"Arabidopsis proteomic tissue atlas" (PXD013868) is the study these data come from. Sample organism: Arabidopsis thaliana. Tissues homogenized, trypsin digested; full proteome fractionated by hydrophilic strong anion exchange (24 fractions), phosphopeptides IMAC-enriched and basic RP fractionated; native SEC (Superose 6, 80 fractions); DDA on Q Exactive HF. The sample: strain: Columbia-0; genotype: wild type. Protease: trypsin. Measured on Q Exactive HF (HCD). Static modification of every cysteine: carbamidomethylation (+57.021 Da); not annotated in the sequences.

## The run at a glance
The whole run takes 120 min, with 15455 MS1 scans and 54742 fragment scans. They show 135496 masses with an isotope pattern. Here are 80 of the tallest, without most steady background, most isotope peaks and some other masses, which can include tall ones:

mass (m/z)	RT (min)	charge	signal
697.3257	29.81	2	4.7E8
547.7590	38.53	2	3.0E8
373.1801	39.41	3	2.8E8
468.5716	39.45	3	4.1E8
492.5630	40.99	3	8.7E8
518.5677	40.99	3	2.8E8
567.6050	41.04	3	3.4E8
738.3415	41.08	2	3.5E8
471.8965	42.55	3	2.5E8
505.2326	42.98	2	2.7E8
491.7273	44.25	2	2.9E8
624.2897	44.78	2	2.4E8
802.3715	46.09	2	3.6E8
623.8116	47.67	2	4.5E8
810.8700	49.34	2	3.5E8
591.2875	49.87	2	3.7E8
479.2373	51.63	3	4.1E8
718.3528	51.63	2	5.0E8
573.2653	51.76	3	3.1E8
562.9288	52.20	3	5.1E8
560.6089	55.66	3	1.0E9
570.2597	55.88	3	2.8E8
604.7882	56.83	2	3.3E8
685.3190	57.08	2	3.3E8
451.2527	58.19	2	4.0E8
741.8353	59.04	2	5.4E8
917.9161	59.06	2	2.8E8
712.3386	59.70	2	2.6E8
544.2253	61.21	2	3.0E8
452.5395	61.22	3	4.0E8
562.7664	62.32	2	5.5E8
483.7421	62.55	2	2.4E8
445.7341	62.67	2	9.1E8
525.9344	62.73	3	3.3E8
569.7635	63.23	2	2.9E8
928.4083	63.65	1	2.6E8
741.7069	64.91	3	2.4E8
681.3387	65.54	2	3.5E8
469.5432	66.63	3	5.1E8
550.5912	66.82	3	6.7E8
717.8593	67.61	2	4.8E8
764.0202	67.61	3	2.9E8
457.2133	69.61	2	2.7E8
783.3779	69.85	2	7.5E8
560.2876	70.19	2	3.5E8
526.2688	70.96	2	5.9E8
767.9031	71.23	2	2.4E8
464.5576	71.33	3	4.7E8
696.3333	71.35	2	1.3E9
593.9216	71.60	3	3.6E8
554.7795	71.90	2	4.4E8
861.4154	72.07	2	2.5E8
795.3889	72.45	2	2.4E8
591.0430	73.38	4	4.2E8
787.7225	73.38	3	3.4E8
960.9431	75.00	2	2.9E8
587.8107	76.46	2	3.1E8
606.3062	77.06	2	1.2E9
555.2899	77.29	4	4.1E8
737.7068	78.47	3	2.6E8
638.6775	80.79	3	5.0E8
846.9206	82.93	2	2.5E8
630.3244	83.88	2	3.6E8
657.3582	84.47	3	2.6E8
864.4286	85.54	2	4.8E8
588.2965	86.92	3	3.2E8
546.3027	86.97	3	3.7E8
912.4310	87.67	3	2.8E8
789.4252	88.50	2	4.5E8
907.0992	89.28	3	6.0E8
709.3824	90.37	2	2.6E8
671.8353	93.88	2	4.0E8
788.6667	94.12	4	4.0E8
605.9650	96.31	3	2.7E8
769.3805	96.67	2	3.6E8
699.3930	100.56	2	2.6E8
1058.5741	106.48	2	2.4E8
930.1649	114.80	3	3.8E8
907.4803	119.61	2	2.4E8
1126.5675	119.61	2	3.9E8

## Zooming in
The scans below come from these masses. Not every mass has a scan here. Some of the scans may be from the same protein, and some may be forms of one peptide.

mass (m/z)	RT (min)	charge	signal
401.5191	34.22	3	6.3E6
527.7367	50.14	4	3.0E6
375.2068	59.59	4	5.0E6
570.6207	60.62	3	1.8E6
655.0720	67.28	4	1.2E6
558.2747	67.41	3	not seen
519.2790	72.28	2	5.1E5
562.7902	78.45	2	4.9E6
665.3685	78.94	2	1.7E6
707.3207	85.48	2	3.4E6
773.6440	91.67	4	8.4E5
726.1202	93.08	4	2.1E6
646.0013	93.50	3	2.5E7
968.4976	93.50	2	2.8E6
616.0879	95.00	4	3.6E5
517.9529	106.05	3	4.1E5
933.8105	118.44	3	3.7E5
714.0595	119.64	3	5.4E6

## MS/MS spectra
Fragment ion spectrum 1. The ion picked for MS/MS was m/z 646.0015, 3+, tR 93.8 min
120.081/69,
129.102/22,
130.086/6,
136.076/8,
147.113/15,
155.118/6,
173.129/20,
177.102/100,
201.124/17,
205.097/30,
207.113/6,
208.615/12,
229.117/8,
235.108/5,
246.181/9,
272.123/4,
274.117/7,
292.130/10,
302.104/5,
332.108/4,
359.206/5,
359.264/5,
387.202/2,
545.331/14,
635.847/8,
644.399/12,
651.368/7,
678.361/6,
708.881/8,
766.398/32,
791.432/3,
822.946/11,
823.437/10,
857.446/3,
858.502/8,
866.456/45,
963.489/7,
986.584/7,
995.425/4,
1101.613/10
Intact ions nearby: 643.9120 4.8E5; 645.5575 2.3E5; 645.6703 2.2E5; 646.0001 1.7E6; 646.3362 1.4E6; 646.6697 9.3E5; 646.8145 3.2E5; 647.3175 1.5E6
Rank 1: GFSIDDTVDKDVVGELVK
Reliability: 99%
Peak labels:
147.113,y1
246.181,y2
359.264,y3
545.331,y5
644.399,y6
858.502,y8
986.584,y9
1101.613,y10
651.368,y12^2+
708.881,y13^2+
766.398,y14^2+
822.946,y15^2+
866.456,y16^2+
205.097,b2
292.130,b3
129.102,y1-H2O
130.086,y1-NH3
857.446,y16-H2O^2+
274.117,b3-H2O
387.202,b4-H2O
177.102,a2
173.129,internal SI-CO
201.124,internal SI
207.113,internal FS-CO
229.117,internal ID
235.108,internal FS
332.108,internal DDT
120.081,immonium F

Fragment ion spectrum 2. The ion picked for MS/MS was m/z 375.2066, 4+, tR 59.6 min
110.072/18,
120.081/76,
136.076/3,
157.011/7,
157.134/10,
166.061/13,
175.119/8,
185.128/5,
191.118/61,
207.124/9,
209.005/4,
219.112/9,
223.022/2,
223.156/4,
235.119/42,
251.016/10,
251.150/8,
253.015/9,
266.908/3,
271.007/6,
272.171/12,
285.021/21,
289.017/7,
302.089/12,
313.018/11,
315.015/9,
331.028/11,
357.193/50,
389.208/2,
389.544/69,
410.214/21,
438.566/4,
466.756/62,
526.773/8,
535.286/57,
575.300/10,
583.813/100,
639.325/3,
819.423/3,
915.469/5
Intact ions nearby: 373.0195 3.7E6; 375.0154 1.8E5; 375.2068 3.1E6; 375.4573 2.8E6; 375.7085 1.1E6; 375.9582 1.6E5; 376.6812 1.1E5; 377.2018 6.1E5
Rank 1: IAFPHLYNNRPR
Reliability: 99%
Peak labels:
175.119,y1
272.171,y2
819.423,y6
410.214,y6^2+
466.756,y7^2+
535.286,y8^2+
357.193,y8^3+
583.813,y9^2+
389.544,y9^3+
438.566,y10^3+
185.128,b2
575.300,y9-NH3^2+
526.773,b9-H2O^2+
157.134,a2
191.118,internal AF-CO
207.124,internal PH-CO
219.112,internal AF
223.156,internal HL-CO
235.119,internal PH
251.150,internal HL
110.072,immonium H
120.081,immonium F
136.076,immonium Y

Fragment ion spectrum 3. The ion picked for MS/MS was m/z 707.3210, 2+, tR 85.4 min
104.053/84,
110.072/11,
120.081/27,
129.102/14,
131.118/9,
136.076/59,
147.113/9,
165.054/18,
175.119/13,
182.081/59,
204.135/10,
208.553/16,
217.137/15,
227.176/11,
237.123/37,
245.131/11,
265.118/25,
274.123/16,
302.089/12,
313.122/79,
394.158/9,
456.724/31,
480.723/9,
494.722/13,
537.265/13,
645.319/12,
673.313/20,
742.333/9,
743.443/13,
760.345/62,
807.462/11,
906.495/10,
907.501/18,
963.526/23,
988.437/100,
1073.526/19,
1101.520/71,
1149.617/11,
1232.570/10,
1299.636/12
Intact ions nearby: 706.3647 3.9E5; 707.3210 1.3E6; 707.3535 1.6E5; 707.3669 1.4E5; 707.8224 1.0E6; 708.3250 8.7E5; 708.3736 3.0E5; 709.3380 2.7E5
Rank 1: LCVYHSPMIMY
Reliability: 99%
Peak labels:
182.081,y1
313.122,y2
274.123,b2
673.313,b5
760.345,b6
988.437,b8
494.722,b8^2+
1101.520,b9
1232.570,b10
742.333,b6-H2O
645.319,a5
1073.526,a9
217.137,internal MI-CO
245.131,internal MI
104.053,immonium M
110.072,immonium H
136.076,immonium Y

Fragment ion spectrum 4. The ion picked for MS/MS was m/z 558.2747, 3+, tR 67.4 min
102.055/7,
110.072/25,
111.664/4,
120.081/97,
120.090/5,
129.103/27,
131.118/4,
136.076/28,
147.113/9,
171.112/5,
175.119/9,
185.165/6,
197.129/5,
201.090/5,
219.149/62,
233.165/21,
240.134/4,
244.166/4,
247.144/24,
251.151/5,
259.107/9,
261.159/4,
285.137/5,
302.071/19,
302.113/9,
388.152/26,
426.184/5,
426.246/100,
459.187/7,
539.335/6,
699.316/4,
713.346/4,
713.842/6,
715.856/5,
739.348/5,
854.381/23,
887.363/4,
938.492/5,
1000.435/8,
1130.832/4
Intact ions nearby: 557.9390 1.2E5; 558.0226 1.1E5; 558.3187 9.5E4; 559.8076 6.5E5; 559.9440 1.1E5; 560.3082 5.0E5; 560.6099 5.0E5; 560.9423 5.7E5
Rank 1: FVATEGEDFHLPPGR with an M+1 precursor
Reliability: 75%
Peak labels:
175.119,y1
426.246,y4
539.335,y5
938.492,y8
713.346,y13^2+
247.144,b2
219.149,a2
171.112,internal VA
251.151,internal HL
285.137,internal FH
102.055,immonium E
110.072,immonium H
120.081,immonium F
713.842,y13^2+ 13C

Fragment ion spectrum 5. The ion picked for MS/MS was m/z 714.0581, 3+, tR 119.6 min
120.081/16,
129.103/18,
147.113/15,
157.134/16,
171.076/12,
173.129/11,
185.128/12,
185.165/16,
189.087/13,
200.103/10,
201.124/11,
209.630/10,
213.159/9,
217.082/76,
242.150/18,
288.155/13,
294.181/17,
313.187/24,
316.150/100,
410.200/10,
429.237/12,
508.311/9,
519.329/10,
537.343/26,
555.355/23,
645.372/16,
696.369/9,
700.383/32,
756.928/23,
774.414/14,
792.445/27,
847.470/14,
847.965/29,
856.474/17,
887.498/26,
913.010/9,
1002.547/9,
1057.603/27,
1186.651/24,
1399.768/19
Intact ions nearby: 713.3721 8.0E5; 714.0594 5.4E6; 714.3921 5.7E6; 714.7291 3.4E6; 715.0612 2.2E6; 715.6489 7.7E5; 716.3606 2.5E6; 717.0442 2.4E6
Rank 1: TDVIQALGGVEGILEHTLFK
Reliability: 99%
Peak labels:
147.113,y1
294.181,y2
508.311,y4
645.372,y5
774.414,y6
887.498,y7
1057.603,y9
1186.651,y10
1399.768,y13
700.383,y13^2+
756.928,y14^2+
792.445,y15^2+
856.474,y16^2+
913.010,y17^2+
217.082,b2
316.150,b3
429.237,b4
129.103,y1-H2O
847.470,y16-H2O^2+
847.965,y16-NH3^2+
189.087,a2
288.155,a3
157.134,internal AL-CO
185.128,internal AL
185.165,internal VI-CO
200.103,internal QA
213.159,internal VI
242.150,internal IQ
313.187,internal IQA
120.081,immonium F

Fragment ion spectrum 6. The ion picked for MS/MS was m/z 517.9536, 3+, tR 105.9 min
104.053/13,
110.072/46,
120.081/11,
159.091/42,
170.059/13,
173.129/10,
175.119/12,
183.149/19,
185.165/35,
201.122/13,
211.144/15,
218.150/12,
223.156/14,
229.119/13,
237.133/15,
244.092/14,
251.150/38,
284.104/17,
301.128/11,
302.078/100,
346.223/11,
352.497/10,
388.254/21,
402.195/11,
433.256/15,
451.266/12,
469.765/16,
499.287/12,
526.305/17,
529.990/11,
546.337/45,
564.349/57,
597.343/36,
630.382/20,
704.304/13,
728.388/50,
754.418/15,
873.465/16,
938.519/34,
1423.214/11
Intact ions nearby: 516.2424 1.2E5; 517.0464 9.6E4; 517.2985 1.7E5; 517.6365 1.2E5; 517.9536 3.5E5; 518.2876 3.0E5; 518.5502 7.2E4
Rank 1: WNLSLPIMATLHR
Reliability: 99%
Peak labels:
175.119,y1
526.305,y4
597.343,y5
728.388,y6
938.519,y8
469.765,y8^2+
301.128,b2
284.104,b2-NH3
104.053,immonium M
110.072,immonium H
159.091,immonium W

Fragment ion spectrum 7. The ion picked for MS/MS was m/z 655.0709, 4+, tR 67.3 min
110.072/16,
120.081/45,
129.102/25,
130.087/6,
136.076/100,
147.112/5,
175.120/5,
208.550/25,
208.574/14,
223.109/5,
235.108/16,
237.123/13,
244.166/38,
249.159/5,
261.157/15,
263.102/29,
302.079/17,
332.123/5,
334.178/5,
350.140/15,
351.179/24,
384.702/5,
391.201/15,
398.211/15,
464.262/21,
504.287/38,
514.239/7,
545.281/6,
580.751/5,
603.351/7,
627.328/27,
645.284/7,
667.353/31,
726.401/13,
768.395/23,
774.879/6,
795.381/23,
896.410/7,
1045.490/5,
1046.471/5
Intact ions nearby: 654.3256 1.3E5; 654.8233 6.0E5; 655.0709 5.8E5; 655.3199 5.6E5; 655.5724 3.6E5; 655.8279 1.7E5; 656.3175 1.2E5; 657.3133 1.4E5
Rank 1: VNHIYVNSDDIKETGYTYIM[Oxidation]PK with an M+1 precursor
Reliability: 85%
Could also be: VNHIYVN[Deamidated]SDDIKETGYTYIM[Oxidation]PK (confidence 5%)
Peak labels (best match):
147.112,y1
244.166,y2
391.201,y3
504.287,y4
667.353,y5
334.178,y5^2+
768.395,y6
384.702,y6^2+
351.179,b3
464.262,b4
627.328,b5
726.401,b6
129.102,y1-H2O
130.087,y1-NH3
603.351,y5-CH4SO
110.072,immonium H
136.076,immonium Y

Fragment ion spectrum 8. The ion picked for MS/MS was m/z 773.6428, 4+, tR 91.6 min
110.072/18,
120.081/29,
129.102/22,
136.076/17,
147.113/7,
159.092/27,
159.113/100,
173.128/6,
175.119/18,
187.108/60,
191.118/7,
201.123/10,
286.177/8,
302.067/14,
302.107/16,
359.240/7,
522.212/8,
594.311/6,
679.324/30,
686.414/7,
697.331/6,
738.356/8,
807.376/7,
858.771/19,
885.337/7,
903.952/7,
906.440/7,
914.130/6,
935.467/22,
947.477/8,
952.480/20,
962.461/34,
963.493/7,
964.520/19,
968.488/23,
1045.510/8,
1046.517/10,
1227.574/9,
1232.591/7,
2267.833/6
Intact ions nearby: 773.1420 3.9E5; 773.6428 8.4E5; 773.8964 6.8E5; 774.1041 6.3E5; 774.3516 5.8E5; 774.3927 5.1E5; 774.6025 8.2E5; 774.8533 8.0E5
Rank 1: SVVTEPHHIWPSLTDDQWM[Oxidation]KVEVALR with an M+2 precursor
Reliability: 80%
Could also be: SVVTEPHHIWPSLTDDQW[Oxidation]MKVEVALR with an M+2 precursor (confidence 10%)
Peak labels (best match):
175.119,y1
359.240,y3
686.414,y6
903.952,y15^2+
952.480,y16^2+
1045.510,y17^2+
858.771,y21^3+
935.467,y23^3+
968.488,y24^3+
187.108,b2
286.177,b3
159.113,a2
173.128,internal VT-CO
201.123,internal VT
110.072,immonium H
159.092,immonium W

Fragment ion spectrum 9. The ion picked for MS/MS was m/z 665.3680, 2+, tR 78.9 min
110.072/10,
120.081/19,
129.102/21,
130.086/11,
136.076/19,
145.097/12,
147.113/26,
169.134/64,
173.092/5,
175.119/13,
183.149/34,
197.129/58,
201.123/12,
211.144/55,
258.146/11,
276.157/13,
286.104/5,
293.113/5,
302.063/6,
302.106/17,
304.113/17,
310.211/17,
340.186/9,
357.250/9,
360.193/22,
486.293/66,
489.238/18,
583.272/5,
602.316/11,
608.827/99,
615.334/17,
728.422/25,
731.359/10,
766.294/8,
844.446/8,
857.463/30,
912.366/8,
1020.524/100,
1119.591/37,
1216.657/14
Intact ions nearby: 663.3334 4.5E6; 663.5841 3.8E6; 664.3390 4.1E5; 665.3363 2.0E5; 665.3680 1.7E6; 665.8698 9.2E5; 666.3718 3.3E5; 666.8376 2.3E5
Rank 1: IPVYEIEPLEK
Reliability: 99%
Peak labels:
147.113,y1
276.157,y2
486.293,y4
615.334,y5
728.422,y6
857.463,y7
1020.524,y8
1119.591,y9
1216.657,y10
608.827,y10^2+
211.144,b2
310.211,b3
602.316,b5
844.446,b7
129.102,y1-H2O
130.086,y1-NH3
258.146,y2-H2O
183.149,a2
169.134,internal PV-CO
197.129,internal PV
293.113,internal YE
340.186,internal IEP
360.193,internal PVY
489.238,internal PVYE
731.359,internal PVYEIE
136.076,immonium Y

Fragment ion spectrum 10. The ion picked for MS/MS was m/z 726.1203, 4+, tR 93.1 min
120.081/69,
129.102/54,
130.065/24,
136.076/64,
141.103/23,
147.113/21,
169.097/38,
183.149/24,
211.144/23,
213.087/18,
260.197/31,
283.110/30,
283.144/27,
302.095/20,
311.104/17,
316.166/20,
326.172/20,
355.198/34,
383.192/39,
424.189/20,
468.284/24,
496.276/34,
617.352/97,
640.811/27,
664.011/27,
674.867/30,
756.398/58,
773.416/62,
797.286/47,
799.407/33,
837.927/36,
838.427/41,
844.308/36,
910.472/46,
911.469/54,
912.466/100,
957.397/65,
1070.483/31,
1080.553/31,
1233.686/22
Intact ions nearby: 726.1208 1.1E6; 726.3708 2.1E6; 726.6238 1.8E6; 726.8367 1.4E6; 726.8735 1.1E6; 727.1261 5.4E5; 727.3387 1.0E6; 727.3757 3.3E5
Rank 1: IKTEDPDLPAFYYDPLIHPISNTNK
Reliability: 90%
Peak labels:
147.113,y1
773.416,y7
910.472,y8
1233.686,y11
617.352,y11^2+
674.867,y12^2+
756.398,y13^2+
837.927,y14^2+
911.469,y15^2+
664.011,y17^3+
912.466,b8
1080.553,b10
129.102,y1-H2O
141.103,internal PA-CO
169.097,internal PA
183.149,internal LP-CO
211.144,internal LP
213.087,internal DP
316.166,internal PAF
326.172,internal PDL
120.081,immonium F
136.076,immonium Y
838.427,y14^2+ 13C

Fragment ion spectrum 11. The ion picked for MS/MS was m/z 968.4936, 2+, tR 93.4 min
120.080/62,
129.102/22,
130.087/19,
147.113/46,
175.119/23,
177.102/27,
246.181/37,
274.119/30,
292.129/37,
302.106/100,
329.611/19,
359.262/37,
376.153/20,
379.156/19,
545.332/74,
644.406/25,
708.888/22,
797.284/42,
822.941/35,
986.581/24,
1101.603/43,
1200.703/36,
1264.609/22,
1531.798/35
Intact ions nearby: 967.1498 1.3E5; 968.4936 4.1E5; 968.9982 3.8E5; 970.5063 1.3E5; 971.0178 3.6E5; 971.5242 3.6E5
The same neutral mass as scan 1, in a different charge state and at about the same time. The peaks in common include scan 1's y2, y3, y5, y6, y9, y10, y13^2+ and y15^2+.
Rank 1: GFSIDDTVDKDVVGELVK
Reliability: 90%
Peak labels:
147.113,y1
246.181,y2
359.262,y3
545.332,y5
644.406,y6
986.581,y9
1101.603,y10
1200.703,y11
708.888,y13^2+
1531.798,y14
822.941,y15^2+
292.129,b3
129.102,y1-H2O
130.087,y1-NH3
274.119,b3-H2O
177.102,a2
120.080,immonium F

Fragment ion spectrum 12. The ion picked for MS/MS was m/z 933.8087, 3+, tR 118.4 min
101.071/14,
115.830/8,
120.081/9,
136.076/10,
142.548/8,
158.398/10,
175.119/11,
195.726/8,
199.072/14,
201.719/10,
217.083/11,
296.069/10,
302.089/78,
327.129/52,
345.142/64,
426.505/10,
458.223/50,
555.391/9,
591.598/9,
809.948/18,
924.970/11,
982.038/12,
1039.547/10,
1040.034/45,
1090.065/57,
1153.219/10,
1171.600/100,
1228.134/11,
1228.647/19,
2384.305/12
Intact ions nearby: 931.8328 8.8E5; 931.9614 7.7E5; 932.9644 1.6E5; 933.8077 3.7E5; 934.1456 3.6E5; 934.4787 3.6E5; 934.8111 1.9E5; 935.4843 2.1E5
Rank 1: DTQLYTDTTAAGISLLFAPRPFNMR
Reliability: 90%
Peak labels:
175.119,y1
809.948,y14^2+
982.038,y18^2+
1039.547,y19^2+
1090.065,y20^2+
1171.600,y21^2+
1228.134,y22^2+
217.083,b2
345.142,b3
458.223,b4
199.072,b2-H2O
327.129,b3-H2O
101.071,immonium Q
120.081,immonium F
136.076,immonium Y
1228.647,y22^2+ 13C

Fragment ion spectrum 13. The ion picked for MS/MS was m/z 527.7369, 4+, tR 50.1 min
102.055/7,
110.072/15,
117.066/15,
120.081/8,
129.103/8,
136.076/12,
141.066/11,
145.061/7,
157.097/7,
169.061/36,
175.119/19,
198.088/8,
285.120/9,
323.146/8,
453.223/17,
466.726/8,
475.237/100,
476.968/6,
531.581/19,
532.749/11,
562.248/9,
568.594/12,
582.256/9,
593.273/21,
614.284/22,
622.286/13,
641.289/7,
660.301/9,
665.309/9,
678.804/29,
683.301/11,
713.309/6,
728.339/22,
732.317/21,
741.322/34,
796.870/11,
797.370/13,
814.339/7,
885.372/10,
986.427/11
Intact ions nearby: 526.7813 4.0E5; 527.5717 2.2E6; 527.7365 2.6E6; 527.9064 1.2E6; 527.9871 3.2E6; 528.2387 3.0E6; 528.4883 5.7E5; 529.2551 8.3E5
Rank 1: EGGSGQHVEYDQRPDMFR
Reliability: 99%
Peak labels:
175.119,y1
665.309,y5
475.237,y7^2+
532.749,y8^2+
614.284,y9^2+
678.804,y10^2+
728.339,y11^2+
796.870,y12^2+
531.581,y12^3+
593.273,y14^3+
622.286,y15^3+
641.289,y16^3+
660.301,y17^3+
466.726,y7-NH3^2+
169.061,b2-H2O
713.309,b13-H2O^2+
885.372,b16-NH3^2+
102.055,a1
117.066,internal GS-CO
145.061,internal GS
323.146,internal GQH
110.072,immonium H
120.081,immonium F
136.076,immonium Y
797.370,y12^2+ 13C

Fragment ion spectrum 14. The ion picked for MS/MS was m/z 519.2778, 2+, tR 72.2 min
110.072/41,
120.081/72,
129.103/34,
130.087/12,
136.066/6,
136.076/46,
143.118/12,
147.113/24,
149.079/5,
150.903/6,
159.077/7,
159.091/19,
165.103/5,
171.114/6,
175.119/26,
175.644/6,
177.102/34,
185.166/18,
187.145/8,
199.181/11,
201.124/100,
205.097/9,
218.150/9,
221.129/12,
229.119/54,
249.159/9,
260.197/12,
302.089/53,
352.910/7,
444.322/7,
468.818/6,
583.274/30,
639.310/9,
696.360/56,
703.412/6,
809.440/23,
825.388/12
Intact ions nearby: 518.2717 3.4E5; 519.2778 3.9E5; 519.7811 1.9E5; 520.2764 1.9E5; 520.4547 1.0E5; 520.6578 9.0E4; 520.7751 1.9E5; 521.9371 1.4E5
Rank 1: DLILSDYAK
Reliability: 90%
Peak labels:
147.113,y1
218.150,y2
583.274,y5
696.360,y6
809.440,y7
229.119,b2
129.103,y1-H2O
130.087,y1-NH3
201.124,a2
136.076,immonium Y

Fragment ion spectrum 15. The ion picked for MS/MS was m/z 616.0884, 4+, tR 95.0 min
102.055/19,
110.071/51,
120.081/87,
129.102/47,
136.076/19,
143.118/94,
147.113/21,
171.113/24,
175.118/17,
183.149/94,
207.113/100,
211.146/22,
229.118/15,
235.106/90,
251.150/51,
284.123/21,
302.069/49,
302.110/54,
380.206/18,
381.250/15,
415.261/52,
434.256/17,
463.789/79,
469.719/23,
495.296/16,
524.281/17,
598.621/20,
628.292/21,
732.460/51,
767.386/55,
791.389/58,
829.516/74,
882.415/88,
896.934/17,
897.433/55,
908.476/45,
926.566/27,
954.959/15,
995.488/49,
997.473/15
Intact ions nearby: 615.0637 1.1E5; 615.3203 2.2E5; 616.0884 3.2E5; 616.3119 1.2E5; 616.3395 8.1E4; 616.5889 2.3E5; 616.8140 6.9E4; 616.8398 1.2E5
Rank 1: HLFPNWIKPADSEPPPLLVYK
Reliability: 90%
Peak labels:
147.113,y1
732.460,y6
829.516,y7
415.261,y7^2+
926.566,y8
463.789,y8^2+
251.150,b2
908.476,b7
129.102,y1-H2O
380.206,b3-H2O
284.123,internal PAD
102.055,immonium E
110.071,immonium H
120.081,immonium F
136.076,immonium Y

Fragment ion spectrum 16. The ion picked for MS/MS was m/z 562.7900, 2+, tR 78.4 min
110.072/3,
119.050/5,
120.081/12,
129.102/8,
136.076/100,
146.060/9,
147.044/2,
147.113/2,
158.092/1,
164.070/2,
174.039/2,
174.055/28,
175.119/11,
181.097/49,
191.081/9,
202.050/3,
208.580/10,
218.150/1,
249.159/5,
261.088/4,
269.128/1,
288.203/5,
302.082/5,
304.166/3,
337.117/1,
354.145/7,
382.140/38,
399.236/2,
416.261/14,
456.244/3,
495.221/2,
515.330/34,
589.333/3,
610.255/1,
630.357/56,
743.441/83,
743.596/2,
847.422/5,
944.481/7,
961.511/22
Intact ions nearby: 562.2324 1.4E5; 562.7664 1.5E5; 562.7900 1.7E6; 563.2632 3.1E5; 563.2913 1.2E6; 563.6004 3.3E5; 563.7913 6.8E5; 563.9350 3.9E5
Rank 1: YW[Dioxidation]IDVQLR
Reliability: 90%
Peak labels:
175.119,y1
288.203,y2
416.261,y3
515.330,y4
630.357,y5
743.441,y6
961.511,y7
382.140,b2
495.221,b3
610.255,b4
158.092,y1-NH3
399.236,y3-NH3
944.481,y7-NH3
354.145,a2
456.244,internal IDVQ
136.076,immonium Y

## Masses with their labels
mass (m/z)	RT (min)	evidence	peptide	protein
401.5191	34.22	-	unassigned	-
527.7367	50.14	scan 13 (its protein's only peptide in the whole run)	EGGSGQHVEYDQRPDMFR	non-specific serine/threonine protein kinase (A0A7G2EPX0) (rests on one peptide)
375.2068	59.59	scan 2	IAFPHLYNNRPR	PRP8A
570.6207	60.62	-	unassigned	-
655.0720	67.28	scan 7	VNHIYVNSDDIKETGYTYIM[Oxidation]PK with an M+1 precursor	PRP8A (or a close relative)
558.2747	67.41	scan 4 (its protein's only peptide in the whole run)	FVATEGEDFHLPPGR with an M+1 precursor (uncertain)	HXK2, if the peptide is right (rests on one peptide)
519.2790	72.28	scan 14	DLILSDYAK	PRP8A (or a close relative)
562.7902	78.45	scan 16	YW[Dioxidation]IDVQLR	PRP8A (or a close relative)
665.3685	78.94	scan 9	IPVYEIEPLEK	PRP8A
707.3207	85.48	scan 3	LCVYHSPMIMY	PRP8A
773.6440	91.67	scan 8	SVVTEPHHIWPSLTDDQWM[Oxidation]KVEVALR with an M+2 precursor (site uncertain)	PRP8A
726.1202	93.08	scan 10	IKTEDPDLPAFYYDPLIHPISNTNK	PRP8A
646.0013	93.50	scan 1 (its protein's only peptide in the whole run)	GFSIDDTVDKDVVGELVK	HXK2 (rests on one peptide)
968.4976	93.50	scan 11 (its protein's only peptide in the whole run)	GFSIDDTVDKDVVGELVK	HXK2 (rests on one peptide)
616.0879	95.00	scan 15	HLFPNWIKPADSEPPPLLVYK	PRP8A (or a close relative)
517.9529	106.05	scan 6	WNLSLPIMATLHR	PRP8A
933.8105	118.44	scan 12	DTQLYTDTTAAGISLLFAPRPFNMR	PRP8A
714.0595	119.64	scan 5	TDVIQALGGVEGILEHTLFK	PRP8A (or a close relative)

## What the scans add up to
- Scans 2, 3, 5, 6, 7, 8, 9, 10, 12, 14, 15 and 16: 12 peptides of Pre-mRNA-processing-splicing factor 8A (PRP8A, Q9SSD2). These scans cover residues 251-263, 337-348, 352-387, 413-437, 929-939, 957-977, 1496-1515, 1684-1691, 1983-2017 and 2111-2132 of its 2359 residues. 5 of the peptides could also come from a close relative.